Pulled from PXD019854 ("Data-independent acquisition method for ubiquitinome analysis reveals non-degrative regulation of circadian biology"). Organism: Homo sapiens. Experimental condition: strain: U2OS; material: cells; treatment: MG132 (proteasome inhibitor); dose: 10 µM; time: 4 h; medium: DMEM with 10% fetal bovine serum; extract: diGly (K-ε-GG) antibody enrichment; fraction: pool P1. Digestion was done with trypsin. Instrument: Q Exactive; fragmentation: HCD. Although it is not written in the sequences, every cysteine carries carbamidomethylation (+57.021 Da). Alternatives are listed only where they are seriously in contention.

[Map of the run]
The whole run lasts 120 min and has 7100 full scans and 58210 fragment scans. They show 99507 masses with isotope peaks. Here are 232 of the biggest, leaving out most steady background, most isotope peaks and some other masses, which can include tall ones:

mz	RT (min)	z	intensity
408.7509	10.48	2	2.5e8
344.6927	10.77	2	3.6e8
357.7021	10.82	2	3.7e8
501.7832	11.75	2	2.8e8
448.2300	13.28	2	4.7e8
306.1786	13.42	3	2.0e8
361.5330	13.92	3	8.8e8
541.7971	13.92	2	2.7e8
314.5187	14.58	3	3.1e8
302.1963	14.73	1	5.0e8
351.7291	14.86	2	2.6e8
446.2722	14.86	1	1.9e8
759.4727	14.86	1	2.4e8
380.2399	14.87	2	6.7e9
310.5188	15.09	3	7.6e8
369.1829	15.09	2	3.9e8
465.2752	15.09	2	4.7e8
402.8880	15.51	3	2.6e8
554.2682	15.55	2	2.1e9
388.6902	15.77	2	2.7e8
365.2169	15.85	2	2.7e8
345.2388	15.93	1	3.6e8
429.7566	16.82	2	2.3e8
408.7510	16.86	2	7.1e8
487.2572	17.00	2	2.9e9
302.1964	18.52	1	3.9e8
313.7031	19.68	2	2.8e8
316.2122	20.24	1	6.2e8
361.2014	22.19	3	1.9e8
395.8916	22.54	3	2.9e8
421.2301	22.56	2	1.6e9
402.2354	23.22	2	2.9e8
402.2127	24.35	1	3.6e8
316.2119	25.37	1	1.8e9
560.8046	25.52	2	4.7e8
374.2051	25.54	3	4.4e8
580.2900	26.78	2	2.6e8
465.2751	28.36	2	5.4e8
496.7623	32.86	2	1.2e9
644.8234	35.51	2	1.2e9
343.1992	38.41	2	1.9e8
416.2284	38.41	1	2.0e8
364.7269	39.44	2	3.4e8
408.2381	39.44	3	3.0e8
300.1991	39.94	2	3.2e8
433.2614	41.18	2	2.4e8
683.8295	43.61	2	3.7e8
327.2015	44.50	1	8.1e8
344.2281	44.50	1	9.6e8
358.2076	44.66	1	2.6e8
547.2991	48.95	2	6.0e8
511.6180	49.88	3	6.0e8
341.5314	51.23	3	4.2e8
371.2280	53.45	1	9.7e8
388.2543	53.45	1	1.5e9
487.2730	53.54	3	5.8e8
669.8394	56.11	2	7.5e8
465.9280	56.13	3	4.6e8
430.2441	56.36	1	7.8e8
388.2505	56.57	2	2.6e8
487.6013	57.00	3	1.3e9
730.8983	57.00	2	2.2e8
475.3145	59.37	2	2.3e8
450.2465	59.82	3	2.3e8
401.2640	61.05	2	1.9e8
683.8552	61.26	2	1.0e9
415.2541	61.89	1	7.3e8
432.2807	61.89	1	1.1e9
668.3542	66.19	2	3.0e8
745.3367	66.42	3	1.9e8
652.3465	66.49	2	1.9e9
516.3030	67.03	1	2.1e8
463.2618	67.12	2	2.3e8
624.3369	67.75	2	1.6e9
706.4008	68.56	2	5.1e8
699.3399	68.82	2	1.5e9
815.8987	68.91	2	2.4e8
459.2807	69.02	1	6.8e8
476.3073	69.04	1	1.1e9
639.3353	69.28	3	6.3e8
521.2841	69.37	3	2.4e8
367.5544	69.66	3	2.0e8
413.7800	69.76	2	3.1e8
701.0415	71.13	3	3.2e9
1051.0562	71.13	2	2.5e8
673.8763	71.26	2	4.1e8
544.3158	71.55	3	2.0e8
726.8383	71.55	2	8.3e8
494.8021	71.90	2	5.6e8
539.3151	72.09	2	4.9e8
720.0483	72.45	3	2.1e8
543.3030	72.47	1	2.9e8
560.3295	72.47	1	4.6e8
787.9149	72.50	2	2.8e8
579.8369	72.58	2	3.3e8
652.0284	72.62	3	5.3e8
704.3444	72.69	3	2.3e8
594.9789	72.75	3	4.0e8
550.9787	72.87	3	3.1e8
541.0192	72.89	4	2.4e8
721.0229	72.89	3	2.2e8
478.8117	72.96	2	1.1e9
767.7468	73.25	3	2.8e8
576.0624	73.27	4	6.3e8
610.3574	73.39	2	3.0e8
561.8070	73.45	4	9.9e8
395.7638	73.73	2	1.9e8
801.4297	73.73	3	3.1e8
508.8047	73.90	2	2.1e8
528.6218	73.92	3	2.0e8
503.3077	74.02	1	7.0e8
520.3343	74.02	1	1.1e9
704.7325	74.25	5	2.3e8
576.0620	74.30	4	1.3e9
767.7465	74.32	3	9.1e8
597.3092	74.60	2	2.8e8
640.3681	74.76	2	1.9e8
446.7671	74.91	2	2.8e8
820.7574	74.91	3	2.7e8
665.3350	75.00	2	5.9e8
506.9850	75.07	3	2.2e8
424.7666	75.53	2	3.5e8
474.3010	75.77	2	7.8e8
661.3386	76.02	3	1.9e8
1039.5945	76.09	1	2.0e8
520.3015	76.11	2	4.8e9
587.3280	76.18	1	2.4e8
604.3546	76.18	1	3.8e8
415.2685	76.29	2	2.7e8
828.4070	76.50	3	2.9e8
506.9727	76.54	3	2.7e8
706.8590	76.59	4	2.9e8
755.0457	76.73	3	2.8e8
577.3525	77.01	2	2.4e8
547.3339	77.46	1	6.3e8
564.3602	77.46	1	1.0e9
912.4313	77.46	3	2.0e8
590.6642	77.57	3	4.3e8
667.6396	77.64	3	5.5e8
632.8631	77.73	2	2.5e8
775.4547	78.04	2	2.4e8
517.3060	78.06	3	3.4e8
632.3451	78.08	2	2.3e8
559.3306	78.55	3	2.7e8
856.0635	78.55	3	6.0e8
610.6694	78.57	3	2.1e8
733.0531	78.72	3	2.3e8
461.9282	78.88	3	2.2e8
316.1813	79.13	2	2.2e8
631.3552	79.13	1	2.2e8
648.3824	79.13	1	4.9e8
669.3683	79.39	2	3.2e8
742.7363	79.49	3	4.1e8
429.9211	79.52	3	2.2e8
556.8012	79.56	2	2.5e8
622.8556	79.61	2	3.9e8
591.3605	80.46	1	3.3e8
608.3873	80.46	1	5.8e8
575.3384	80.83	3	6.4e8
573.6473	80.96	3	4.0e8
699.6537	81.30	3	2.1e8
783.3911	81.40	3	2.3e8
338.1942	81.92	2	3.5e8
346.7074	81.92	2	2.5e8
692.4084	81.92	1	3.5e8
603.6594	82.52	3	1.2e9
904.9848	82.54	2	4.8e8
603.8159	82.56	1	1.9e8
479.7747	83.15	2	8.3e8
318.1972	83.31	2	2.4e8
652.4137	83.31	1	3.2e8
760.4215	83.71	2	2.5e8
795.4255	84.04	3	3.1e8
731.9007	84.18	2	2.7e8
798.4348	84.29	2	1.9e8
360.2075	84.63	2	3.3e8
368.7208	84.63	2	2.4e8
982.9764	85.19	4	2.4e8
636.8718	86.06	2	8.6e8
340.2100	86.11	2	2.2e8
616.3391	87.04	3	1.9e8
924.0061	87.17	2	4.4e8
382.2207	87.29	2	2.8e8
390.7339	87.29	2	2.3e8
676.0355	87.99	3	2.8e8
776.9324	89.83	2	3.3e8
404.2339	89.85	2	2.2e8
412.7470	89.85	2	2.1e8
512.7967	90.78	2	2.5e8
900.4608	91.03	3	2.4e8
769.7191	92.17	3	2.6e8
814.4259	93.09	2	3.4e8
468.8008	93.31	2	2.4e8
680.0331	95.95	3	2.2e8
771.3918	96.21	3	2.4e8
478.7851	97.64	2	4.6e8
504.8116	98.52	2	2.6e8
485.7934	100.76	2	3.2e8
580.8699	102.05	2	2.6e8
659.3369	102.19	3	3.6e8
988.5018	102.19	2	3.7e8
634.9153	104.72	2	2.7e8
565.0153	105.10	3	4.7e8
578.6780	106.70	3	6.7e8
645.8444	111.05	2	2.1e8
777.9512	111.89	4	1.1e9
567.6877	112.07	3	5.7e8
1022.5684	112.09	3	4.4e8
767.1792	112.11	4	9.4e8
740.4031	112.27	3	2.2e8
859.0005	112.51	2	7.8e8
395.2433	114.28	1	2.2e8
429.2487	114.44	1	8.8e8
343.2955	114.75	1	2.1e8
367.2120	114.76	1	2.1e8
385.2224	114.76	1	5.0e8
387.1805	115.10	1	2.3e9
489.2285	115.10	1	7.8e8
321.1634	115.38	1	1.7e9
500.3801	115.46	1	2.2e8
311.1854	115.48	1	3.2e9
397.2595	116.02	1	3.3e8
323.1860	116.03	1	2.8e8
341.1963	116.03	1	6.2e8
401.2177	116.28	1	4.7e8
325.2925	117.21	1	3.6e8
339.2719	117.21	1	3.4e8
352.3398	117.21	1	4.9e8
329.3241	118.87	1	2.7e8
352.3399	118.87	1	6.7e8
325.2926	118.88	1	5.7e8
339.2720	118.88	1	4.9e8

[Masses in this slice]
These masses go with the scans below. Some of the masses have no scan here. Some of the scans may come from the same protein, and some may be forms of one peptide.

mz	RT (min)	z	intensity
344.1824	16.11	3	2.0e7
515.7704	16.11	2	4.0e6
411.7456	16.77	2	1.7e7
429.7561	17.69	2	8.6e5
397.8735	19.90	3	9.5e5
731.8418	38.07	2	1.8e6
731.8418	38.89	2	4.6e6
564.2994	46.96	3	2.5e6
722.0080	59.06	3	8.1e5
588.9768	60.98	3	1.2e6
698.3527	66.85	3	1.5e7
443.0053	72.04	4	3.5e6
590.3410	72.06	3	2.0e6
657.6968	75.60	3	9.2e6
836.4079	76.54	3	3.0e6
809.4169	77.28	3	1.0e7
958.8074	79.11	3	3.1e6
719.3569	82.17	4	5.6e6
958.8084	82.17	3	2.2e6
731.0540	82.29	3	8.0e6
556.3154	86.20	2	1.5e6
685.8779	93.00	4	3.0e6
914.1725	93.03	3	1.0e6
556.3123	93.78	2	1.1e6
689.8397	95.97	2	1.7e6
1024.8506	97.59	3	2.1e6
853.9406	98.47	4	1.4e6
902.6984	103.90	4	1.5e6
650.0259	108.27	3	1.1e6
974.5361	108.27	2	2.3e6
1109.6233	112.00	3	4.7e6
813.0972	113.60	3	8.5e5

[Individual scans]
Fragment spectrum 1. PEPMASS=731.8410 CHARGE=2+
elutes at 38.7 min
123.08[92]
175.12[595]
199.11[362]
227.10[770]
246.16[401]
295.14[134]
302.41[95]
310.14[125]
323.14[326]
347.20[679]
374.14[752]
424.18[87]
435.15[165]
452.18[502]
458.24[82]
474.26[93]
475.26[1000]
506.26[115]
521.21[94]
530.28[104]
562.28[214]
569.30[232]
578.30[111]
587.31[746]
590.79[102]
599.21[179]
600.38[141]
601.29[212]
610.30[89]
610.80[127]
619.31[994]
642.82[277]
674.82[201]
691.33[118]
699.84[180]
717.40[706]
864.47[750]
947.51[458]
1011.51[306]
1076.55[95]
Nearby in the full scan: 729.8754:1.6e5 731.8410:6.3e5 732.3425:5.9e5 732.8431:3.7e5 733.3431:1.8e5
Assignment: [Gln->pyro-Glu]-QNPEM[Oxidation]FK[GG]QTAR
Confidence in the match: 99%
Protein: Ubiquitin-conjugating enzyme E2 K (UBE2K, P61086)
Ion assignments: 175.12 = y1; 246.16 = y2; 347.20 = y3; 475.26 = y4; 717.40 = y5; 864.47 = y6; 1011.51 = y7; 506.26 = y7^2; 619.31 = y9^2; 323.14 = b3; 452.18 = b4; 599.21 = b5; 458.24 = y4-17; 947.51 = y7-64; 474.26 = y7-64^2; 1076.55 = y8-64; 587.31 = y9-64^2; 610.30 = y9-18^2; 610.80 = y9-17^2; 435.15 = b4-17; 295.14 = a3; 424.18 = a4; 699.84 = parent-64^2; 199.11 = int PE-28; 227.10 = int PE; 374.14 = int PEM[Oxidation]; 521.21 = int PEM[Oxidation]F

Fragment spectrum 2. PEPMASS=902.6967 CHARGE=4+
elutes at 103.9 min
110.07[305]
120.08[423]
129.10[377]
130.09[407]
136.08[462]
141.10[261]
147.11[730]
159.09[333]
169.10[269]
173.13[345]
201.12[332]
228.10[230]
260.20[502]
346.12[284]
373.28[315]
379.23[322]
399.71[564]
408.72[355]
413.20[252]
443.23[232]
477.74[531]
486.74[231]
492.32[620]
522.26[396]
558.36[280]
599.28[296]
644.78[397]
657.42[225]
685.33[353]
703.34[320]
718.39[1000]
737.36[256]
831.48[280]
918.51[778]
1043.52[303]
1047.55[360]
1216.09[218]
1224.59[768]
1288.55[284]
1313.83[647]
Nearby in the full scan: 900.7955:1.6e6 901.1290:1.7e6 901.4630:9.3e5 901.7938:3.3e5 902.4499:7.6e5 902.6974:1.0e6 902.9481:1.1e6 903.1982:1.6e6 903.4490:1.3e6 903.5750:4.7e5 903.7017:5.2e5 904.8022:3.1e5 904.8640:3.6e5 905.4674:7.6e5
Assignment: QTSLWSLSSAVPSQSSIHSFDSDLESLCNALLK
Confidence in the match: 90%
Protein: Nuclear pore complex protein Nup214 (NUP214, P35658)
Ion assignments: 147.11 = y1; 260.20 = y2; 373.28 = y3; 558.36 = y5; 718.39 = y6; 831.48 = y7; 918.51 = y8; 1047.55 = y9; 703.34 = b6; 129.10 = y1-18; 130.09 = y1-17; 1216.09 = y22-17^2; 413.20 = b4-17; 599.28 = b5-17; 685.33 = b6-18; 1043.52 = b10-18; 173.13 = int SL-28; 201.12 = int SL; 346.12 = int CNA; 110.07 = Imm-H; 120.08 = Imm-F; 159.09 = Imm-W

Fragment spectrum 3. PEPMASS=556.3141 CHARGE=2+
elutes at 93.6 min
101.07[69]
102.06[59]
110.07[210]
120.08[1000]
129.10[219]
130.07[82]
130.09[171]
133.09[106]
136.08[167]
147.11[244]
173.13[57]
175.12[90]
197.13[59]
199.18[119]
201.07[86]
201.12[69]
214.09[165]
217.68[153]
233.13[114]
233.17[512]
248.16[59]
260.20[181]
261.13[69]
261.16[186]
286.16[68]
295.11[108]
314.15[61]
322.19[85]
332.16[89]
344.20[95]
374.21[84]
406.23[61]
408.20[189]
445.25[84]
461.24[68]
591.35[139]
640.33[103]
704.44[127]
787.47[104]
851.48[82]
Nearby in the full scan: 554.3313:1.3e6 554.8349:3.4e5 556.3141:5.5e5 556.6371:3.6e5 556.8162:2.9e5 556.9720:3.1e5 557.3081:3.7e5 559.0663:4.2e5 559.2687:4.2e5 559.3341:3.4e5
Assignment: M[Oxidation]LFIRM[Oxidation]LR
Confidence in the match: 35%
Protein: Inactive L-threonine 3-dehydrogenase, mitochondrial (TDH, Q8IZJ6), if the peptide is right
Ion assignments: 175.12 = y1; 704.44 = y5; 261.13 = b2; 408.20 = b3; 344.20 = y5-17^2; 197.13 = b2-64; 233.13 = a2; 120.08 = Imm-F

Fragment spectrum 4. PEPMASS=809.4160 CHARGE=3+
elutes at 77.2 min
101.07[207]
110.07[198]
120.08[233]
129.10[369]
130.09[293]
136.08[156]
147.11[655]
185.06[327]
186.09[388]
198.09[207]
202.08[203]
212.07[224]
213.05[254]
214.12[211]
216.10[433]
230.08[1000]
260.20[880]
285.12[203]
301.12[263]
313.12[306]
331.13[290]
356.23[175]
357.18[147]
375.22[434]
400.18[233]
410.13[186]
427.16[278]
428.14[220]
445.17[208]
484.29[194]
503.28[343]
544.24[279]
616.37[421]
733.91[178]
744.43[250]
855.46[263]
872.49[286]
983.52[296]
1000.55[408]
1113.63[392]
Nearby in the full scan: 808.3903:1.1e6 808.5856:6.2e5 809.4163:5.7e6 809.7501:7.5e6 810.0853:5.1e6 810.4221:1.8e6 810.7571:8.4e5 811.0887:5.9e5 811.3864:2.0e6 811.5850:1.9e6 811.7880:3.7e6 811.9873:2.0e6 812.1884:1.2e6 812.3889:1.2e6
Assignment: DNTNVNADVQK[GG]LQQQLQDIK
Confidence in the match: 99%
Protein: E3 ubiquitin-protein ligase MIB1 (MIB1, Q86YT6)
Ion assignments: 147.11 = y1; 260.20 = y2; 375.22 = y3; 503.28 = y4; 616.37 = y5; 744.43 = y6; 872.49 = y7; 1000.55 = y8; 1113.63 = y9; 230.08 = b2; 331.13 = b3; 445.17 = b4; 544.24 = b5; 129.10 = y1-18; 130.09 = y1-17; 855.46 = y7-17; 983.52 = y8-17; 733.91 = y11-17^2; 212.07 = b2-18; 213.05 = b2-17; 313.12 = b3-18; 427.16 = b4-18; 428.14 = b4-17; 202.08 = a2; 186.09 = int NA; 198.09 = int NT-18; 214.12 = int NV; 216.10 = int NT; 301.12 = int NAD; 356.23 = int K[GG]L; 357.18 = int LQD; 400.18 = int VNAD; 484.29 = int QK[GG]L; 101.07 = Imm-Q

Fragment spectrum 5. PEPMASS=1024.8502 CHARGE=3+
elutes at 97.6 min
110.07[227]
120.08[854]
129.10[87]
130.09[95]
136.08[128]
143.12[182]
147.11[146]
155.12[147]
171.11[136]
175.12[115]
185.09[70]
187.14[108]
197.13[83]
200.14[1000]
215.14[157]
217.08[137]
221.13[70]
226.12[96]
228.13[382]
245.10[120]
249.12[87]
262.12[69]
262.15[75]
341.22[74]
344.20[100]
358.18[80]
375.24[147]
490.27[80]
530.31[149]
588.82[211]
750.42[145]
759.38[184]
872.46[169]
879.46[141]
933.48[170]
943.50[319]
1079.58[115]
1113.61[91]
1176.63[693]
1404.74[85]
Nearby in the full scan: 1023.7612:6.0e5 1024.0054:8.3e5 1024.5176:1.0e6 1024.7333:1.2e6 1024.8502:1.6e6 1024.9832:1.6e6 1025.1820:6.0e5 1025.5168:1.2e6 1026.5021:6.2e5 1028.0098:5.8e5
Assignment: LTFTSNK[GG]GGNAFSEVDLPSLEFLDLSR with an M+1 precursor
Confidence in the match: 80%
Protein: Toll-like receptor 4 (TLR4, O00206), if the peptide is right
Ion assignments: 175.12 = y1; 262.15 = y2; 375.24 = y3; 490.27 = y4; 750.42 = y6; 879.46 = y7; 1079.58 = y9; 1176.63 = y10; 588.82 = y10^2; 1404.74 = y12; 215.14 = b2; 197.13 = b2-18; 344.20 = b3-18; 187.14 = a2; 185.09 = int PS; 217.08 = int SE; 221.13 = int TF-28; 249.12 = int TF; 120.08 = Imm-F

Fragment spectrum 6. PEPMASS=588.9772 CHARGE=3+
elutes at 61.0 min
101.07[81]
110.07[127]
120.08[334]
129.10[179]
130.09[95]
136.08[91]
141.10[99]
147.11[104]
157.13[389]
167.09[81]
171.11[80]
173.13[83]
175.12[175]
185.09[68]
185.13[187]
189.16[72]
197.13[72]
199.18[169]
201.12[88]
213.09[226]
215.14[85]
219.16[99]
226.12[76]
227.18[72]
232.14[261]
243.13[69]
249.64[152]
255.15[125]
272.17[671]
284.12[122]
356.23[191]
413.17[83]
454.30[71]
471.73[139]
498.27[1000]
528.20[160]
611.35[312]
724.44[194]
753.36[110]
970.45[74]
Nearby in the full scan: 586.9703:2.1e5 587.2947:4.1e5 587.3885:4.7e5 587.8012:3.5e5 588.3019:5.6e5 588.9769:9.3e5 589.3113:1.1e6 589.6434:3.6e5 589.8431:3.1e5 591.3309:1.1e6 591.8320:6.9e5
Assignment: LAPDAEDSK[GG]LLPEPR
Confidence in the match: 90%
Protein: Laminin subunit alpha-1 (LAMA1, P25391)
Ion assignments: 175.12 = y1; 272.17 = y2; 498.27 = y4; 249.64 = y4^2; 611.35 = y5; 724.44 = y6; 185.13 = b2; 255.15 = y2-17; 157.13 = a2; 185.09 = int PD-28; 199.18 = int LL-28; 213.09 = int PD; 227.18 = int LL; 284.12 = int APD; 413.17 = int PDAE; 528.20 = int PDAED

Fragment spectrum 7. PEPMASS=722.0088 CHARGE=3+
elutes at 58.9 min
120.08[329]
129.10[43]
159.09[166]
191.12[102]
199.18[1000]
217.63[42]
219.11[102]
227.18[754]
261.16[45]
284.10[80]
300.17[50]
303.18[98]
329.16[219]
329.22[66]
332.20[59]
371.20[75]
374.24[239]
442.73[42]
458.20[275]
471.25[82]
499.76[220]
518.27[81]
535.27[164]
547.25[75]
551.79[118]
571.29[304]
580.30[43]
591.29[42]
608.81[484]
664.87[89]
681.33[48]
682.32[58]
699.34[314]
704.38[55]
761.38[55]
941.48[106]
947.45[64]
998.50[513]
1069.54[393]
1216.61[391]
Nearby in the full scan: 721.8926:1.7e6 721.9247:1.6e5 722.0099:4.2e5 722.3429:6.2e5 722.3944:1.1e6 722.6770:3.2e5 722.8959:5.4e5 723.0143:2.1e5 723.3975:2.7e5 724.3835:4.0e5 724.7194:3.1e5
Assignment: WNGFGGK[GG]VQEGETIEDGAR
Confidence in the match: 60%
Protein: Oxidized purine nucleoside triphosphate hydrolase (NUDT1, P36639), if the peptide is right
Ion assignments: 303.18 = y3; 547.25 = y5; 761.38 = y7; 947.45 = y9; 284.10 = b2-17; 120.08 = Imm-F; 159.09 = Imm-W

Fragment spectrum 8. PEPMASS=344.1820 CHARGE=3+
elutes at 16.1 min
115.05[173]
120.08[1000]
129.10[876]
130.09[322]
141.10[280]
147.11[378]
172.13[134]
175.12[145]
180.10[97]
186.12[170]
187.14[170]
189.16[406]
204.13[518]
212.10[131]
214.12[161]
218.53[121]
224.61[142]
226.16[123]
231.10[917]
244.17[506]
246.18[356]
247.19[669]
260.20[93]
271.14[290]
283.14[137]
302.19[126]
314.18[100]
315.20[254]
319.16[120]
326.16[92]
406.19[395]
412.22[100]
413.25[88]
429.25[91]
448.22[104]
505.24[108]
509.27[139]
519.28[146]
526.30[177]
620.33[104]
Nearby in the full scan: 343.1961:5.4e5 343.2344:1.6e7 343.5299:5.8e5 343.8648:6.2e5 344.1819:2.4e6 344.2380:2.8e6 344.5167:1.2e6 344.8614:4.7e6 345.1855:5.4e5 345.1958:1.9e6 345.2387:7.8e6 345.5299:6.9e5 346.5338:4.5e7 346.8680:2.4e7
Assignment: FK[GG]DPNAPK
Confidence in the match: 99%
Protein: High mobility group protein B1 (HMGB1, P09429) (or a close relative)
Ion assignments: 147.11 = y1; 244.17 = y2; 315.20 = y3; 429.25 = y4; 526.30 = y5; 505.24 = b3; 129.10 = y1-18; 130.09 = y1-17; 226.16 = y2-18; 412.22 = y4-17; 509.27 = y5-17; 283.14 = int PNA; 120.08 = Imm-F

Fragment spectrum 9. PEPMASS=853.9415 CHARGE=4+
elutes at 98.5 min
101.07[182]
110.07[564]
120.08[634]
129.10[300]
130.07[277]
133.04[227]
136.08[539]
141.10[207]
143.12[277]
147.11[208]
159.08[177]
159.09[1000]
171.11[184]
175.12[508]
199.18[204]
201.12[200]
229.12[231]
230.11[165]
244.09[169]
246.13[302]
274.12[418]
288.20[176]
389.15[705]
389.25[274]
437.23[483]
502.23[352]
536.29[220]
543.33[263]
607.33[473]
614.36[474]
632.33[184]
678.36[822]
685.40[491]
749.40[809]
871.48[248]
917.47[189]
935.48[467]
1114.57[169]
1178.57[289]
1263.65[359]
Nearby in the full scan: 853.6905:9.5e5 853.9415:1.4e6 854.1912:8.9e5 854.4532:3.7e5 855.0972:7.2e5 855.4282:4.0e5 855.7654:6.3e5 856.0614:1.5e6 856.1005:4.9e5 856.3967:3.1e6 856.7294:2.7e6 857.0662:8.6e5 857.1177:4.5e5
Assignment: IWHPNISSVTGAICLDILK[GG]DQWAAAM[Oxidation]TLR with an M+2 precursor
Confidence in the match: 90%
Protein: Ubiquitin-conjugating enzyme E2 K (UBE2K, P61086)
Ion assignments: 175.12 = y1; 288.20 = y2; 389.25 = y3; 536.29 = y4; 607.33 = y5; 678.36 = y6; 749.40 = y7; 1178.57 = y10; 437.23 = b3; 935.48 = b8; 1263.65 = b12; 632.33 = b12^2; 543.33 = y5-64; 614.36 = y6-64; 685.40 = y7-64; 871.48 = y8-64; 1114.57 = y10-64; 917.47 = b8-18; 159.08 = int TG; 201.12 = int IS; 229.12 = int LD; 230.11 = int TGA; 244.09 = int DQ; 246.13 = int IC-28; 274.12 = int IC; 389.15 = int CLD; 502.23 = int ICLD; 101.07 = Imm-Q; 110.07 = Imm-H; 133.04 = Imm-C(cam); 159.09 = Imm-W

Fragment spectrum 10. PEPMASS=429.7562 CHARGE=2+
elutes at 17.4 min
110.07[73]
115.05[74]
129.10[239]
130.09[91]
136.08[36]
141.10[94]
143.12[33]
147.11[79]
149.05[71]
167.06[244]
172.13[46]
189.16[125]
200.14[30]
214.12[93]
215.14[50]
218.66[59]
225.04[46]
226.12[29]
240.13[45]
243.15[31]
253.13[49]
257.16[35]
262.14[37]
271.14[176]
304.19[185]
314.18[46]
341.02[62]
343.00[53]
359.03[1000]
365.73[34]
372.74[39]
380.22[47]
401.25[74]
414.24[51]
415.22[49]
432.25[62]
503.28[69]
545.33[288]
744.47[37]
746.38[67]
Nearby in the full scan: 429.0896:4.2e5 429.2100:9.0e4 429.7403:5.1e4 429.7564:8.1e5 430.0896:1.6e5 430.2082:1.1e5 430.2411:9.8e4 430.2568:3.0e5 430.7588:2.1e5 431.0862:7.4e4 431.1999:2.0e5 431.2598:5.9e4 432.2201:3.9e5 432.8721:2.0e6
Assignment: K[GG]ALLDGK
Confidence in the match: 60%
Protein: Toll-like receptor 4 (TLR4, O00206), if the peptide is right
Ion assignments: 147.11 = y1; 432.25 = y4; 545.33 = y5; 314.18 = b2; 129.10 = y1-18; 130.09 = y1-17; 414.24 = y4-18; 415.22 = y4-17

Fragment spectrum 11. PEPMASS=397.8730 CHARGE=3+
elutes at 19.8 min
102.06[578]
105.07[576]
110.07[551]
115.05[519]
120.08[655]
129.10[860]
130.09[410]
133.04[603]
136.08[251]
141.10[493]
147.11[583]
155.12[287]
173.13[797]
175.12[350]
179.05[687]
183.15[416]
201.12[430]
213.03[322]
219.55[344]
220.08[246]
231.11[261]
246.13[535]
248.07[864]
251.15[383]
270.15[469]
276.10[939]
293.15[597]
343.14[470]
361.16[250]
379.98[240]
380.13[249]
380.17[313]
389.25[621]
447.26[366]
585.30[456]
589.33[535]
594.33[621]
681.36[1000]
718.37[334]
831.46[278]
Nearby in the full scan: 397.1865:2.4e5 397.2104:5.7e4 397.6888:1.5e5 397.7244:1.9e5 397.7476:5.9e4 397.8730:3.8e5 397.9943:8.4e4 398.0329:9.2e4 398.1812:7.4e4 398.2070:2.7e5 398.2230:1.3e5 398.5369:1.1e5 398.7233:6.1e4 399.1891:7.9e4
Assignment: ISCLEAEK[GG]K
Confidence in the match: 99%
Protein: Exocyst complex component 1 (EXOC1, Q9NV70)
Ion assignments: 147.11 = y1; 389.25 = y2; 589.33 = y4; 718.37 = y5; 831.46 = y6; 201.12 = b2; 361.16 = b3; 129.10 = y1-18; 130.09 = y1-17; 343.14 = b3-18; 173.13 = a2; 102.06 = Imm-E; 133.04 = Imm-C(cam)

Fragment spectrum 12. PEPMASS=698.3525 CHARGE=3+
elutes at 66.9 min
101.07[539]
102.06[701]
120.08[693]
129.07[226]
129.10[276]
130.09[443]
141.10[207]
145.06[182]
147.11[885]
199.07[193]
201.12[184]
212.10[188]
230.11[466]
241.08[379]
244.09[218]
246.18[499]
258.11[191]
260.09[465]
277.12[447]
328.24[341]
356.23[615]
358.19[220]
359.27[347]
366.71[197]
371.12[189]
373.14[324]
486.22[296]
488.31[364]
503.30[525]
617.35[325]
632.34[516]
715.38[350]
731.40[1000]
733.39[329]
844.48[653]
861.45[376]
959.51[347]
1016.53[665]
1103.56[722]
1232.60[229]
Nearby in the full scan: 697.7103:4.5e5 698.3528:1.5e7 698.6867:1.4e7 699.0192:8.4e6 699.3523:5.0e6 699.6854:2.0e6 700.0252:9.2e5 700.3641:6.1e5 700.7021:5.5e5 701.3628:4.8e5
Assignment: K[GG]LFETQESGDLNEELVK
Confidence in the match: 99%
Protein: E3 ubiquitin-protein ligase MIB1 (MIB1, Q86YT6)
Ion assignments: 147.11 = y1; 246.18 = y2; 359.27 = y3; 488.31 = y4; 617.35 = y5; 731.40 = y6; 844.48 = y7; 959.51 = y8; 1016.53 = y9; 1103.56 = y10; 1232.60 = y11; 356.23 = b2; 503.30 = b3; 632.34 = b4; 733.39 = b5; 861.45 = b6; 129.10 = y1-18; 130.09 = y1-17; 715.38 = b5-18; 358.19 = b5-18^2; 328.24 = a2; 145.06 = int SG; 212.10 = int TQ-18; 230.11 = int TQ; 244.09 = int NE; 258.11 = int QE; 260.09 = int SGD; 277.12 = int FE; 373.14 = int NEE; 486.22 = int LNEE; 101.07 = Imm-Q; 102.06 = Imm-E; 120.08 = Imm-F

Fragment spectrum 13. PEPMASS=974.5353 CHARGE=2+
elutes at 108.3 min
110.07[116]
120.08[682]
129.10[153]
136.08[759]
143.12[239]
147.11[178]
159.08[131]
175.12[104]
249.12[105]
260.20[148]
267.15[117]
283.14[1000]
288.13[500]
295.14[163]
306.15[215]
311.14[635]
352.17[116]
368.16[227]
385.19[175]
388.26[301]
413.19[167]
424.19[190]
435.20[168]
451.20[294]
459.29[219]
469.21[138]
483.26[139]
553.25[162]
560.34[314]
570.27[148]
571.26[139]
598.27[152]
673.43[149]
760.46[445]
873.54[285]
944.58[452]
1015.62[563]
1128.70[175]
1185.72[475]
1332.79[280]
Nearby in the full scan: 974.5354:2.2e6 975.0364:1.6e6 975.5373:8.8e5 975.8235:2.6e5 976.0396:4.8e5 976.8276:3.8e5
Assignment: YFGTFFGLAAISLTAGAIK
Confidence in the match: 99%
Protein: Plasminogen receptor (KT) (PLGRKT, Q9HBL7)
Ion assignments: 147.11 = y1; 260.20 = y2; 388.26 = y4; 459.29 = y5; 560.34 = y6; 673.43 = y7; 760.46 = y8; 873.54 = y9; 944.58 = y10; 1015.62 = y11; 1128.70 = y12; 1185.72 = y13; 1332.79 = y14; 311.14 = b2; 368.16 = b3; 469.21 = b4; 129.10 = y1-18; 451.20 = b4-18; 598.27 = b5-18; 283.14 = a2; 159.08 = int GT; 249.12 = int TF; 267.15 = int FF-28; 288.13 = int FGT-18; 295.14 = int FF; 306.15 = int FGT; 352.17 = int FFG; 120.08 = Imm-F; 136.08 = Imm-Y

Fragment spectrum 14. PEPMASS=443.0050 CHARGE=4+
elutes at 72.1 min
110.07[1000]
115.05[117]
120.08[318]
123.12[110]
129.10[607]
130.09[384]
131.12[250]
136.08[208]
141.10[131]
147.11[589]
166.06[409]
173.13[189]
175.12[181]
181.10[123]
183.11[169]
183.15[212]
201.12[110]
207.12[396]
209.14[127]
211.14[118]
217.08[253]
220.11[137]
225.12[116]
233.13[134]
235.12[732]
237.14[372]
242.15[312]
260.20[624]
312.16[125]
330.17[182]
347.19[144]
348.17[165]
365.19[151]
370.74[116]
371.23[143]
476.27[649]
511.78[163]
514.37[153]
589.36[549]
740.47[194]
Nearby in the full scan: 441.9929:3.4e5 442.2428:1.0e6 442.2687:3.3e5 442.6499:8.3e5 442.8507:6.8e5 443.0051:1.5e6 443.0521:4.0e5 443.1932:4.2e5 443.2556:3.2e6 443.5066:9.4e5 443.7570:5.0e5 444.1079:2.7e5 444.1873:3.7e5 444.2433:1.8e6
Assignment: IQVHPYK[GG]SILSELK
Confidence in the match: 90%
Protein: Xaa-Pro aminopeptidase 1 (XPNPEP1, Q9NQW7)
Ion assignments: 147.11 = y1; 260.20 = y2; 476.27 = y4; 589.36 = y5; 242.15 = b2; 129.10 = y1-18; 130.09 = y1-17; 371.23 = y3-18; 225.12 = b2-17; 173.13 = int SI-28; 183.11 = int SI-18; 201.12 = int SI; 207.12 = int HP-28; 209.14 = int VH-28; 217.08 = int SE; 235.12 = int HP; 237.14 = int VH; 312.16 = int LSE-18; 330.17 = int LSE; 365.19 = int QVH; 110.07 = Imm-H; 136.08 = Imm-Y

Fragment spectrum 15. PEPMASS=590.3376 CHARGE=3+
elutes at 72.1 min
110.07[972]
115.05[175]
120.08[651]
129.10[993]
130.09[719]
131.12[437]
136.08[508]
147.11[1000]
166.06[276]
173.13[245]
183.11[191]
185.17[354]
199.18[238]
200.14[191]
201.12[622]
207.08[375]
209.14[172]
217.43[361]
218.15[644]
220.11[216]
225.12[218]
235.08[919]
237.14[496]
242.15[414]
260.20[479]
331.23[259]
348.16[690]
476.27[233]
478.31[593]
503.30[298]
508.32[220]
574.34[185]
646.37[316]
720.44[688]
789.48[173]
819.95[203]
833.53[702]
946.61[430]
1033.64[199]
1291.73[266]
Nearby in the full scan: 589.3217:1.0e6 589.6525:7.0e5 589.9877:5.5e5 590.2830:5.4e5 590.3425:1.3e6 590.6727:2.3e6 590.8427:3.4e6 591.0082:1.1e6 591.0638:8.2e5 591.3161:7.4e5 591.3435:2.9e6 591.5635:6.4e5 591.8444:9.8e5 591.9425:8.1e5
The same neutral mass as scan 14, at another charge and at about the same time. Shared peaks include scan 14's b2, y1, y2 and y4.
Assignment: IQVHPYK[GG]SILSELK
Confidence in the match: 90%
Protein: Xaa-Pro aminopeptidase 1 (XPNPEP1, Q9NQW7)
Ion assignments: 147.11 = y1; 260.20 = y2; 476.27 = y4; 789.48 = y7; 1291.73 = y10; 646.37 = y10^2; 242.15 = b2; 129.10 = y1-18; 130.09 = y1-17; 819.95 = y13-17^2; 225.12 = b2-17; 110.07 = Imm-H; 136.08 = Imm-Y

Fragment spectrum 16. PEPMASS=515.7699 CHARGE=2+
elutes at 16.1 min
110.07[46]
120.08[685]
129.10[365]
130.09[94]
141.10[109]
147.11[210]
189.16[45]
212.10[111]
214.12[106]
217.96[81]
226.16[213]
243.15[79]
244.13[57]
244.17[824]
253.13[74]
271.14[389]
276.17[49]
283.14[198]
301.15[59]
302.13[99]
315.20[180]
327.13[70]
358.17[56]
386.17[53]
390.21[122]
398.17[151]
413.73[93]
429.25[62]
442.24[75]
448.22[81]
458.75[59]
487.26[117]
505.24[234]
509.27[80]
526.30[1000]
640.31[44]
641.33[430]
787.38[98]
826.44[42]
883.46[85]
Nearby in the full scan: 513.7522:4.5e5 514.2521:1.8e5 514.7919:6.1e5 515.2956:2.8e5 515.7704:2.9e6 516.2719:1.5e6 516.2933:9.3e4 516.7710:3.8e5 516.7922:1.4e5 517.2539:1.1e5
The same neutral mass as scan 8, at another charge and at about the same time. Shared peaks include that scan's b3, y1, y2, y3, y4 and y5.
Assignment: FK[GG]DPNAPK
Confidence in the match: 99%
Protein: High mobility group protein B1 (HMGB1, P09429) (or a close relative)
Ion assignments: 147.11 = y1; 244.17 = y2; 315.20 = y3; 429.25 = y4; 526.30 = y5; 641.33 = y6; 883.46 = y7; 442.24 = y7^2; 390.21 = b2; 505.24 = b3; 787.38 = b6; 129.10 = y1-18; 130.09 = y1-17; 226.16 = y2-18; 509.27 = y5-17; 212.10 = int PN; 283.14 = int PNA; 327.13 = int DPN; 358.17 = int K[GG]D; 398.17 = int DPNA; 120.08 = Imm-F

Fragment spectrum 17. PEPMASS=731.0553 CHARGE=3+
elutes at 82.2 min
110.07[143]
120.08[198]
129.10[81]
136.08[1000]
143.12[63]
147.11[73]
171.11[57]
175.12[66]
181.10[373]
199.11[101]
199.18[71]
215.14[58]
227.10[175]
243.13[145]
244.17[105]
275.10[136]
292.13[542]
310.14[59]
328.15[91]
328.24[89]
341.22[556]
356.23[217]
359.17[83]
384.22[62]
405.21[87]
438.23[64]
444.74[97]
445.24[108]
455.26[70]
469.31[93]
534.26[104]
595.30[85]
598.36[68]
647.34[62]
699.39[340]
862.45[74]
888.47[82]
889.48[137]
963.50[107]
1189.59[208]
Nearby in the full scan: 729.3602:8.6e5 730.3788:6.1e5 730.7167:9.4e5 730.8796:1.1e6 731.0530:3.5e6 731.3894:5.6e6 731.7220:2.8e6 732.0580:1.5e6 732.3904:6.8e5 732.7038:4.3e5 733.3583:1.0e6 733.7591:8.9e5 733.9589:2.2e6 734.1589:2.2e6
Assignment: YQLEIK[GG]IPETYPFNPPK
Confidence in the match: 99%
Protein: Ubiquitin-conjugating enzyme E2 K (UBE2K, P61086)
Ion assignments: 147.11 = y1; 244.17 = y2; 341.22 = y3; 171.11 = y3^2; 455.26 = y4; 699.39 = y6; 862.45 = y7; 963.50 = y8; 1189.59 = y10; 595.30 = y10^2; 292.13 = b2; 405.21 = b3; 534.26 = b4; 647.34 = b5; 889.48 = b6; 445.24 = b6^2; 129.10 = y1-18; 438.23 = y4-17; 275.10 = b2-17; 199.11 = int PE-28; 215.14 = int LE-28; 227.10 = int PE; 243.13 = int LE; 310.14 = int PET-18; 328.15 = int PET; 328.24 = int IK[GG]-28; 356.23 = int IK[GG]; 359.17 = int PFN; 469.31 = int IK[GG]I; 598.36 = int LEIK[GG]; 120.08 = Imm-F; 136.08 = Imm-Y

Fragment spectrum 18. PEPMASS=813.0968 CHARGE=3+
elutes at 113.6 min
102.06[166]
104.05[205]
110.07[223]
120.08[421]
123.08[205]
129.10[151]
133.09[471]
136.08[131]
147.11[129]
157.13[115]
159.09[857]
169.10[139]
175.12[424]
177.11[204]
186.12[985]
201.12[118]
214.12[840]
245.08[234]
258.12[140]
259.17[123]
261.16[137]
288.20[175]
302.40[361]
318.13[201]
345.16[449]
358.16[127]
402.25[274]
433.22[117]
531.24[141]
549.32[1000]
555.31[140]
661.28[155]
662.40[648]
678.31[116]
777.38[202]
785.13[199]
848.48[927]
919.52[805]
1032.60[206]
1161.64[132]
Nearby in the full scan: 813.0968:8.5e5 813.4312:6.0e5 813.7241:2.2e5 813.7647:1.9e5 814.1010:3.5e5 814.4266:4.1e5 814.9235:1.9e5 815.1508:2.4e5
Assignment: NVMWFVVTALDEIAWLFNLR
Confidence in the match: 99%
Protein: Xaa-Pro aminopeptidase 1 (XPNPEP1, Q9NQW7)
Ion assignments: 175.12 = y1; 288.20 = y2; 402.25 = y3; 549.32 = y4; 662.40 = y5; 848.48 = y6; 919.52 = y7; 1032.60 = y8; 1161.64 = y9; 214.12 = b2; 345.16 = b3; 531.24 = b4; 678.31 = b5; 777.38 = b6; 661.28 = b5-17; 186.12 = a2; 201.12 = int VT; 245.08 = int DE; 258.12 = int AW; 261.16 = int LF; 318.13 = int MW; 358.16 = int LDE; 433.22 = int WFV; 102.06 = Imm-E; 104.05 = Imm-M; 120.08 = Imm-F; 159.09 = Imm-W

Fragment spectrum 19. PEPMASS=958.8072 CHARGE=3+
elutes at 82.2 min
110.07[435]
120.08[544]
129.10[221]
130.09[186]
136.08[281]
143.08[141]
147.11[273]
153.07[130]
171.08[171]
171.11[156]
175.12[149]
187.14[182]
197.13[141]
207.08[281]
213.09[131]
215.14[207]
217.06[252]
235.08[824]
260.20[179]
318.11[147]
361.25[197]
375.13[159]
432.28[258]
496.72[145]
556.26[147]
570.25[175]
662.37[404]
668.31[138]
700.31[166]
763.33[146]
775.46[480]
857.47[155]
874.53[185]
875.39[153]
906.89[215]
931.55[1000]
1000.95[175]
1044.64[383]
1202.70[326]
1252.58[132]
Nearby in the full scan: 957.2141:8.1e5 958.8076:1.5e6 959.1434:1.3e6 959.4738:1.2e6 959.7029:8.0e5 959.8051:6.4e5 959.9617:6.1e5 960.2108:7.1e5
Assignment: M[Oxidation]STGPDIHHFIM[Oxidation]GSEGTLGVITEATIK
Confidence in the match: 99%
Protein: Alkyldihydroxyacetonephosphate synthase, peroxisomal (AGPS, O00116)
Ion assignments: 147.11 = y1; 260.20 = y2; 361.25 = y3; 432.28 = y4; 662.37 = y6; 775.46 = y7; 874.53 = y8; 931.55 = y9; 1044.64 = y10; 1202.70 = y12; 235.08 = b2; 496.72 = b9^2; 570.25 = b10^2; 1252.58 = b11; 700.31 = b12^2; 1000.95 = b19^2; 129.10 = y1-18; 130.09 = y1-17; 171.08 = b2-64; 217.06 = b2-18; 318.11 = b3-18; 375.13 = b4-18; 763.33 = b14-18^2; 906.89 = b17-18^2; 207.08 = a2; 171.11 = int LG; 187.14 = int TL-28; 197.13 = int TL-18; 213.09 = int PD; 215.14 = int TL; 110.07 = Imm-H; 120.08 = Imm-F

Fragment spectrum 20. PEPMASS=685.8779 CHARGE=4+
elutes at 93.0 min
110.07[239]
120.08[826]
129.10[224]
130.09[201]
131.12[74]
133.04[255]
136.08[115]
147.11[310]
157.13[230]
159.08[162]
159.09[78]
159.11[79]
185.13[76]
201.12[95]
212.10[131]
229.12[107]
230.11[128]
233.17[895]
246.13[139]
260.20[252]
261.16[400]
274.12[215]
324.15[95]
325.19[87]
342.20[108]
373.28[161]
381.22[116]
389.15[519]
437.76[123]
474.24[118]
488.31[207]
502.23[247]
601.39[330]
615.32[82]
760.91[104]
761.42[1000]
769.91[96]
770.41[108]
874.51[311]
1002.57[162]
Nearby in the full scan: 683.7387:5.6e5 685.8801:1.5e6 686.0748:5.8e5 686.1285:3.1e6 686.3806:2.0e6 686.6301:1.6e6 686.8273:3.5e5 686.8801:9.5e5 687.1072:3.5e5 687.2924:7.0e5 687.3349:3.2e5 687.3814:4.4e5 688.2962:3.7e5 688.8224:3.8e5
Assignment: FITK[GG]IWHPNISSVTGAICLDILK
Confidence in the match: 90%
Protein: Ubiquitin-conjugating enzyme E2 K (UBE2K, P61086)
Ion assignments: 147.11 = y1; 260.20 = y2; 373.28 = y3; 488.31 = y4; 601.39 = y5; 761.42 = y6; 381.22 = y6^2; 874.51 = y7; 437.76 = y7^2; 1002.57 = y9; 261.16 = b2; 769.91 = b12^2; 129.10 = y1-18; 130.09 = y1-17; 760.91 = b12-18^2; 233.17 = a2; 157.13 = int AI-28; 159.08 = int TG; 185.13 = int AI; 201.12 = int IS; 212.10 = int PN; 229.12 = int LD; 230.11 = int TGA; 246.13 = int IC-28; 274.12 = int IC; 324.15 = int WH; 325.19 = int PNI; 342.20 = int LDI; 389.15 = int CLD; 502.23 = int ICLD; 110.07 = Imm-H; 120.08 = Imm-F; 133.04 = Imm-C(cam); 159.09 = Imm-W; 770.41 = b12^2 iso1

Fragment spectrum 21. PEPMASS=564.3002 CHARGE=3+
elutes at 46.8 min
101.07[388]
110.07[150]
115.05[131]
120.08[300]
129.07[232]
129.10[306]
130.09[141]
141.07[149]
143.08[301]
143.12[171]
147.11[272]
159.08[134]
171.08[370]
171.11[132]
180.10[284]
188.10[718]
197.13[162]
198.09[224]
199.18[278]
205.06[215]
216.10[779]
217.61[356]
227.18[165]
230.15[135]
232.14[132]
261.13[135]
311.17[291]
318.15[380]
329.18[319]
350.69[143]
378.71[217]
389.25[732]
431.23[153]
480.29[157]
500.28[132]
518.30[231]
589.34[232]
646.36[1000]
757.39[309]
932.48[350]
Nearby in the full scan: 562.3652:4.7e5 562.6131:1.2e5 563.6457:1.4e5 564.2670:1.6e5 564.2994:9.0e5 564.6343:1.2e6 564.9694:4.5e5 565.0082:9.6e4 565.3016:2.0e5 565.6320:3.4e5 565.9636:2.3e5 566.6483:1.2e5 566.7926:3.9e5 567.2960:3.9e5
Assignment: NTLIM[Oxidation]GLGTQGAEK[GG]K
Confidence in the match: 99%
Protein: E3 ubiquitin-protein ligase MIB1 (MIB1, Q86YT6)
Ion assignments: 147.11 = y1; 389.25 = y2; 518.30 = y3; 589.34 = y4; 646.36 = y5; 932.48 = y8; 216.10 = b2; 329.18 = b3; 129.10 = y1-18; 130.09 = y1-17; 500.28 = y3-18; 757.39 = y6-17; 378.71 = y6-18^2; 198.09 = b2-18; 311.17 = b3-18; 188.10 = a2; 129.07 = int GA; 141.07 = int GT-18; 143.12 = int GL-28; 159.08 = int GT; 171.11 = int GL; 199.18 = int LI-28; 205.06 = int M[Oxidation]G; 227.18 = int LI; 261.13 = int IM[Oxidation]; 318.15 = int IM[Oxidation]G; 431.23 = int LIM[Oxidation]G; 101.07 = Imm-Q

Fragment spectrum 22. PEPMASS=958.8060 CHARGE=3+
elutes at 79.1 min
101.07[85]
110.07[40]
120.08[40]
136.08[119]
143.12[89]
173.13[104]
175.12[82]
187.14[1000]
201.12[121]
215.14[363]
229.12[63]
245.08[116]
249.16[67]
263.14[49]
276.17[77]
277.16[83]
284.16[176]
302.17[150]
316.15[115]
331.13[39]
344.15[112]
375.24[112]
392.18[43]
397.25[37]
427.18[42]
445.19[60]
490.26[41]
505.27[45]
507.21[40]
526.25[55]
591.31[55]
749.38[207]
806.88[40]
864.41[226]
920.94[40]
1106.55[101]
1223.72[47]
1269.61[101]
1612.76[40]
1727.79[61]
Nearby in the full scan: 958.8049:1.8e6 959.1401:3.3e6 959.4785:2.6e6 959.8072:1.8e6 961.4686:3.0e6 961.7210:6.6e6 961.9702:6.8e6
Assignment: TLSLDEVYLIDSGAQYK[GG]DGTTDVTR
Confidence in the match: 99%
Protein: Xaa-Pro aminopeptidase 1 (XPNPEP1, Q9NQW7)
Ion assignments: 175.12 = y1; 276.17 = y2; 375.24 = y3; 490.26 = y4; 591.31 = y5; 749.38 = y7; 864.41 = y8; 1106.55 = y9; 1269.61 = y10; 1612.76 = y14; 806.88 = y14^2; 1727.79 = y15; 920.94 = y16^2; 215.14 = b2; 302.17 = b3; 284.16 = b3-18; 397.25 = b4-18; 187.14 = a2; 173.13 = int LS-28; 201.12 = int LS; 229.12 = int LD; 245.08 = int DE; 249.16 = int YL-28; 263.14 = int VY; 277.16 = int YL; 316.15 = int SLD; 331.13 = int DSGA; 344.15 = int DEV; 392.18 = int EVY; 445.19 = int SLDE; 505.27 = int EVYL; 507.21 = int DEVY; 101.07 = Imm-Q; 136.08 = Imm-Y

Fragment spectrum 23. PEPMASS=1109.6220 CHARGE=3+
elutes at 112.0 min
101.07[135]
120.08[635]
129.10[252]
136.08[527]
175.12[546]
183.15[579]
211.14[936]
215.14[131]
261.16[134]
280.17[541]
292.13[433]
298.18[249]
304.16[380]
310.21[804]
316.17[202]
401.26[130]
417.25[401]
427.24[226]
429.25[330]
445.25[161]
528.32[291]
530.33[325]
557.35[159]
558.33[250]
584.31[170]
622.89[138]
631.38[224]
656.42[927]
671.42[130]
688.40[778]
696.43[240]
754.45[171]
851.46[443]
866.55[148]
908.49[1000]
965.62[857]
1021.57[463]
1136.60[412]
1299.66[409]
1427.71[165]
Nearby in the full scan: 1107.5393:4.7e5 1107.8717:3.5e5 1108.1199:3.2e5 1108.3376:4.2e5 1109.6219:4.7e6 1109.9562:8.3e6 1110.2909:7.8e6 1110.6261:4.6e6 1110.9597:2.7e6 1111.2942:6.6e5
Assignment: KPAFLVPIVPLSFILTYQYDLGYGTLLER
Confidence in the match: 99%
Protein: Plasminogen receptor (KT) (PLGRKT, Q9HBL7)
Ion assignments: 175.12 = y1; 304.16 = y2; 417.25 = y3; 530.33 = y4; 631.38 = y5; 688.40 = y6; 851.46 = y7; 908.49 = y8; 1021.57 = y9; 1136.60 = y10; 1299.66 = y11; 1427.71 = y12; 557.35 = b5; 656.42 = b6; 866.55 = b8; 965.62 = b9; 280.17 = b3-17; 427.24 = b4-17; 622.89 = b12-18^2; 696.43 = b13-18^2; 183.15 = int PI-28; 211.14 = int PI; 215.14 = int LT; 261.16 = int FL; 292.13 = int YQ; 298.18 = int PLS; 310.21 = int LVP; 316.17 = int PAF; 429.25 = int PAFL; 445.25 = int PLSF; 528.32 = int PAFLV; 558.33 = int PLSFI; 671.42 = int PLSFIL; 101.07 = Imm-Q; 120.08 = Imm-F; 136.08 = Imm-Y

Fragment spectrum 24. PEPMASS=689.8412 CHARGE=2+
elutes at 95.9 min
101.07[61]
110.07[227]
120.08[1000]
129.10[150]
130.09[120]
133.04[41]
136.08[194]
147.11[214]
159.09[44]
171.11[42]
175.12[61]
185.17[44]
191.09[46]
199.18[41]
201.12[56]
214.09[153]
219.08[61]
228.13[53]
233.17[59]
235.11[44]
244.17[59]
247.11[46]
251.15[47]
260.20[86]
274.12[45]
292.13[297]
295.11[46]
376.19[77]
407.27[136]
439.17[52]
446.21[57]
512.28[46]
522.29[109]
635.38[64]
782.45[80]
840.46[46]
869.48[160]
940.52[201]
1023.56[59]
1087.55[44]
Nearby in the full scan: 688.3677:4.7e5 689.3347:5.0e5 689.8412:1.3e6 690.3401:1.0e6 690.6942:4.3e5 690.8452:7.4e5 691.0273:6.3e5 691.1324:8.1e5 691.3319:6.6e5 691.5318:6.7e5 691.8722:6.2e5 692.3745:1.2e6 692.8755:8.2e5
Assignment: SGFM[Oxidation]ASFLDFLK
Confidence in the match: 99%
Protein: Proline-rich protein 12 (PRR12, Q9ULL5)
Ion assignments: 147.11 = y1; 260.20 = y2; 407.27 = y3; 522.29 = y4; 635.38 = y5; 782.45 = y6; 869.48 = y7; 940.52 = y8; 1087.55 = y9; 292.13 = b3; 439.17 = b4; 129.10 = y1-18; 130.09 = y1-17; 1023.56 = y9-64; 274.12 = b3-18; 446.21 = b5-64; 191.09 = int M[Oxidation]A-28; 219.08 = int M[Oxidation]A; 235.11 = int SF; 295.11 = int FM[Oxidation]; 376.19 = int FLD; 120.08 = Imm-F

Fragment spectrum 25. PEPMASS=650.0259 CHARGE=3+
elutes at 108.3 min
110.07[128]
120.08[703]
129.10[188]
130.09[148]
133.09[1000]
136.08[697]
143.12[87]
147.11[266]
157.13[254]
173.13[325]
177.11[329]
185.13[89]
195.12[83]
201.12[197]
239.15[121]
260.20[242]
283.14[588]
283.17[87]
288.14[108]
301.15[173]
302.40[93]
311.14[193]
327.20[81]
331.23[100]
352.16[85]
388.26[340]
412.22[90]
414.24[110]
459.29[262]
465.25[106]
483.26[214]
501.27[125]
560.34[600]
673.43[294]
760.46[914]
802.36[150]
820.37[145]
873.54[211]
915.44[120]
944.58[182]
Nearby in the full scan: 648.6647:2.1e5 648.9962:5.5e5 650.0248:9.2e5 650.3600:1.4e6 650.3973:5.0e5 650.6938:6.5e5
The same neutral mass as scan 13, at another charge and at about the same time. Shared peaks include that scan's y2, y4, y5, y6, y7, y8, y9 and y10.
Assignment: YFGTFFGLAAISLTAGAIK
Confidence in the match: 99%
Protein: Plasminogen receptor (KT) (PLGRKT, Q9HBL7)
Ion assignments: 147.11 = y1; 260.20 = y2; 331.23 = y3; 388.26 = y4; 459.29 = y5; 560.34 = y6; 673.43 = y7; 760.46 = y8; 873.54 = y9; 944.58 = y10; 311.14 = b2; 820.37 = b7; 129.10 = y1-18; 130.09 = y1-17; 802.36 = b7-18; 915.44 = b8-18; 283.14 = a2; 157.13 = int LA-28; 173.13 = int IS-28; 185.13 = int LA; 201.12 = int IS; 301.15 = int TAGA; 352.16 = int FFG; 120.08 = Imm-F; 136.08 = Imm-Y

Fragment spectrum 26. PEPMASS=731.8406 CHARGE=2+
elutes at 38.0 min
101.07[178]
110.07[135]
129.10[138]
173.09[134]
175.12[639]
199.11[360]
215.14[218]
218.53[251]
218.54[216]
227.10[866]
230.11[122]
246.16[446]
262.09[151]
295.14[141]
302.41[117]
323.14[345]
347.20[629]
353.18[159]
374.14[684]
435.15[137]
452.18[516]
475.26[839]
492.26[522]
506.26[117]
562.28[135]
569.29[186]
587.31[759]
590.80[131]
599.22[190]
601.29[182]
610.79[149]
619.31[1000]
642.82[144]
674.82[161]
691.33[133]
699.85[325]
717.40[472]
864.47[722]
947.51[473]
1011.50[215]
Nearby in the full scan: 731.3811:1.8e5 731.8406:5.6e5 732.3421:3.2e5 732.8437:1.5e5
Same precursor as scan 1. The peaks in common include scan 1's y2, y3, y4, y5, y6, y7, y7^2 and y9^2.
Assignment: [Gln->pyro-Glu]-QNPEM[Oxidation]FK[GG]QTAR
Confidence in the match: 99%
Protein: Ubiquitin-conjugating enzyme E2 K (UBE2K, P61086)
Ion assignments: 175.12 = y1; 246.16 = y2; 347.20 = y3; 475.26 = y4; 717.40 = y5; 864.47 = y6; 1011.50 = y7; 506.26 = y7^2; 619.31 = y9^2; 323.14 = b3; 452.18 = b4; 599.22 = b5; 947.51 = y7-64; 587.31 = y9-64^2; 610.79 = y9-17^2; 435.15 = b4-17; 295.14 = a3; 699.85 = parent-64^2; 173.09 = int TA; 199.11 = int PE-28; 227.10 = int PE; 230.11 = int QT; 374.14 = int PEM[Oxidation]; 101.07 = Imm-Q

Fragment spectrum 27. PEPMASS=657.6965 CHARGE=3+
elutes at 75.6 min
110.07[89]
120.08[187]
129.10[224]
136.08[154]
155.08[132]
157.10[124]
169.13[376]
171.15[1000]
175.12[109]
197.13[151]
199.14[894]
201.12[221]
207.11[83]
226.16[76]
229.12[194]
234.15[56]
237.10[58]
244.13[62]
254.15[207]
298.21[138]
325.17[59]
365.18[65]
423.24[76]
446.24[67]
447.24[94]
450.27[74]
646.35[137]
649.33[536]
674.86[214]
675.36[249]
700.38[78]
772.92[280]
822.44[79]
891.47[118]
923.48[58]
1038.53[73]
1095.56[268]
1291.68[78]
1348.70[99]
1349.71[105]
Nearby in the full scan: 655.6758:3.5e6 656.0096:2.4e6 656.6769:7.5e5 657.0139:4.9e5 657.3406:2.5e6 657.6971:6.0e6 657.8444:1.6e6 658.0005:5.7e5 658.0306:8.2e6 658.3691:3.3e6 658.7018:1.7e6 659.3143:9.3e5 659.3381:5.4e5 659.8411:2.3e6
Assignment: VVVEPVGPVGFK[GG]PETFR
Confidence in the match: 99%
Protein: Large ribosomal subunit protein mL37 (MRPL37, Q9BZE1)
Ion assignments: 175.12 = y1; 423.24 = y3; 649.33 = y5; 325.17 = y5^2; 891.47 = y6; 446.24 = y6^2; 1038.53 = y7; 1095.56 = y8; 1291.68 = y10; 646.35 = y10^2; 1348.70 = y11; 674.86 = y11^2; 772.92 = y13^2; 199.14 = b2; 298.21 = b3; 171.15 = a2; 129.10 = int VG-28; 155.08 = int GP; 157.10 = int VG; 169.13 = int PV-28; 197.13 = int PV; 201.12 = int VE-28; 229.12 = int VE; 254.15 = int PVG; 447.24 = int GFK[GG]; 450.27 = int PVGPV; 120.08 = Imm-F; 675.36 = y11^2 iso1; 1349.71 = y11 iso1

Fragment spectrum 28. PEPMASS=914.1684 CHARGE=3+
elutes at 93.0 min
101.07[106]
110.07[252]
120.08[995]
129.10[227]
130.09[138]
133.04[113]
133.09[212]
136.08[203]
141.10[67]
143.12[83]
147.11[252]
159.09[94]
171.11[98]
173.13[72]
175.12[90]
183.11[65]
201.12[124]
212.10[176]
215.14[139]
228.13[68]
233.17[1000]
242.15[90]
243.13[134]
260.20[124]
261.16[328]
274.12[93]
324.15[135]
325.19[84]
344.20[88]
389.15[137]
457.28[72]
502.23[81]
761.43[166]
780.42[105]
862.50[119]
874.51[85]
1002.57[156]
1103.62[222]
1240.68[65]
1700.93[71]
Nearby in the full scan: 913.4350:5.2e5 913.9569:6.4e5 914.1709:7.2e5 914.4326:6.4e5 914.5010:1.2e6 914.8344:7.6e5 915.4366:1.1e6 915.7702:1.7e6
The same neutral mass as scan 20, at another charge and at about the same time. The peaks in common include that scan's b2, y1, y2, y6, y7 and y9.
Assignment: FITK[GG]IWHPNISSVTGAICLDILK
Confidence in the match: 90%
Protein: Ubiquitin-conjugating enzyme E2 K (UBE2K, P61086)
Ion assignments: 147.11 = y1; 260.20 = y2; 761.43 = y6; 874.51 = y7; 1002.57 = y9; 1103.62 = y10; 1700.93 = y16; 1240.68 = y21^2; 261.16 = b2; 129.10 = y1-18; 130.09 = y1-17; 344.20 = b3-18; 233.17 = a2; 173.13 = int IS-28; 183.11 = int IS-18; 201.12 = int IS; 212.10 = int PN; 215.14 = int IT; 228.13 = int NI; 242.15 = int GAI; 274.12 = int IC; 324.15 = int WH; 325.19 = int PNI; 389.15 = int CLD; 457.28 = int ITK[GG]; 502.23 = int ICLD; 110.07 = Imm-H; 120.08 = Imm-F; 133.04 = Imm-C(cam); 159.09 = Imm-W

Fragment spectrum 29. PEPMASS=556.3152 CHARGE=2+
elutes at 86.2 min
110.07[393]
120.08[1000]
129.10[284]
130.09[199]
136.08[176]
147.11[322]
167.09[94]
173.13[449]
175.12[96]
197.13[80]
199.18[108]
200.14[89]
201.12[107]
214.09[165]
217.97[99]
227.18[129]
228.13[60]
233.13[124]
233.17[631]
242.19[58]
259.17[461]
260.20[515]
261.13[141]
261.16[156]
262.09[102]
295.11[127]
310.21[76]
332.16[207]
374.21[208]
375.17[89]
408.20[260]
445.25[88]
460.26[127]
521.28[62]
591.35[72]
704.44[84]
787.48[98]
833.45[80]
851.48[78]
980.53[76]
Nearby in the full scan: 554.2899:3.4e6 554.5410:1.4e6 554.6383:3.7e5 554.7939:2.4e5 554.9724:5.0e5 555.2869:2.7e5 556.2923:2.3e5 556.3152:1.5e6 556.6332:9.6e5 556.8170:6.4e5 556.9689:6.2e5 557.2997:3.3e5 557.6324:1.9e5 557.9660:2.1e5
Assignment: M[Oxidation]LFIRM[Oxidation]LR
Confidence in the match: 55%
Protein: Inactive L-threonine 3-dehydrogenase, mitochondrial (TDH, Q8IZJ6), if the peptide is right
Ion assignments: 175.12 = y1; 261.13 = b2; 408.20 = b3; 521.28 = b4; 197.13 = b2-64; 233.13 = a2; 120.08 = Imm-F

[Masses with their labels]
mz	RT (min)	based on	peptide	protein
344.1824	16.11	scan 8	FK[GG]DPNAPK	HMGB1 (or a close relative)
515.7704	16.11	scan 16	FK[GG]DPNAPK	HMGB1 (or a close relative)
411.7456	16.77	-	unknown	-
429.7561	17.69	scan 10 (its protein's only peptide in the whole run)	K[GG]ALLDGK (uncertain)	TLR4, if the peptide is right (rests on one peptide)
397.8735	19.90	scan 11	ISCLEAEK[GG]K	EXOC1
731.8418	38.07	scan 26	[Gln->pyro-Glu]-QNPEM[Oxidation]FK[GG]QTAR	UBE2K
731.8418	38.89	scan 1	[Gln->pyro-Glu]-QNPEM[Oxidation]FK[GG]QTAR	UBE2K
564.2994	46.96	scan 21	NTLIM[Oxidation]GLGTQGAEK[GG]K	MIB1
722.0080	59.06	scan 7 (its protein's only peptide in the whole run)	WNGFGGK[GG]VQEGETIEDGAR (uncertain)	NUDT1, if the peptide is right (rests on one peptide)
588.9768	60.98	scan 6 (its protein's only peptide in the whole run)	LAPDAEDSK[GG]LLPEPR	LAMA1 (rests on one peptide)
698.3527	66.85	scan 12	K[GG]LFETQESGDLNEELVK	MIB1
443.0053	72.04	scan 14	IQVHPYK[GG]SILSELK	XPNPEP1
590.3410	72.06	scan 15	IQVHPYK[GG]SILSELK	XPNPEP1
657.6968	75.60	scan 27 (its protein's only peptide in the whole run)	VVVEPVGPVGFK[GG]PETFR	MRPL37 (rests on one peptide)
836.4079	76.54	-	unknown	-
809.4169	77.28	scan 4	DNTNVNADVQK[GG]LQQQLQDIK	MIB1
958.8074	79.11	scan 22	TLSLDEVYLIDSGAQYK[GG]DGTTDVTR	XPNPEP1
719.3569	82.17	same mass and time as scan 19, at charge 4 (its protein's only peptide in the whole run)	M[Oxidation]STGPDIHHFIM[Oxidation]GSEGTLGVITEATIK	AGPS (rests on one peptide)
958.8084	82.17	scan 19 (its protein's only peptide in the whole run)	M[Oxidation]STGPDIHHFIM[Oxidation]GSEGTLGVITEATIK	AGPS (rests on one peptide)
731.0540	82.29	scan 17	YQLEIK[GG]IPETYPFNPPK	UBE2K
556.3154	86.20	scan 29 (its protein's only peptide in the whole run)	M[Oxidation]LFIRM[Oxidation]LR (uncertain)	TDH, if the peptide is right (rests on one peptide)
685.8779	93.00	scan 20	FITK[GG]IWHPNISSVTGAICLDILK	UBE2K
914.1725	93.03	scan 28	FITK[GG]IWHPNISSVTGAICLDILK	UBE2K
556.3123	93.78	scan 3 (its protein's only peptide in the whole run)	M[Oxidation]LFIRM[Oxidation]LR (only a guess)	TDH, if the peptide is right (rests on one peptide)
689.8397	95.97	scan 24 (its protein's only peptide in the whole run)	SGFM[Oxidation]ASFLDFLK	PRR12 (rests on one peptide)
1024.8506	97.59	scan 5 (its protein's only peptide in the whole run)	LTFTSNK[GG]GGNAFSEVDLPSLEFLDLSR with an M+1 precursor (uncertain)	TLR4, if the peptide is right (rests on one peptide)
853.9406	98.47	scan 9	IWHPNISSVTGAICLDILK[GG]DQWAAAM[Oxidation]TLR with an M+2 precursor	UBE2K
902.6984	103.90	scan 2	QTSLWSLSSAVPSQSSIHSFDSDLESLCNALLK	NUP214
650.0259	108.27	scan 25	YFGTFFGLAAISLTAGAIK	PLGRKT
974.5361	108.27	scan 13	YFGTFFGLAAISLTAGAIK	PLGRKT
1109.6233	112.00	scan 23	KPAFLVPIVPLSFILTYQYDLGYGTLLER	PLGRKT
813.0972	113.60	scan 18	NVMWFVVTALDEIAWLFNLR	XPNPEP1

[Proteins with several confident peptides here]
- Scans 1, 9, 17, 20, 26 and 28: 4 peptides of Ubiquitin-conjugating enzyme E2 K (UBE2K, P61086). These scans cover residues 56-72, 75-107 and 136-146 of its 200 residues.
- Scans 4, 12 and 21: 3 peptides of E3 ubiquitin-protein ligase MIB1 (MIB1, Q86YT6). These scans cover residues 421-437, 736-750 and 939-958 of its 1006 residues.
- Scans 13, 23 and 25: 2 peptides of Plasminogen receptor (KT) (PLGRKT, Q9HBL7). These scans cover residues 56-74 and 77-105 of its 147 residues.
- Scans 14, 15, 18 and 22: 3 peptides of Xaa-Pro aminopeptidase 1 (XPNPEP1, Q9NQW7). These scans cover residues 193-212, 263-276 and 405-429 of its 623 residues.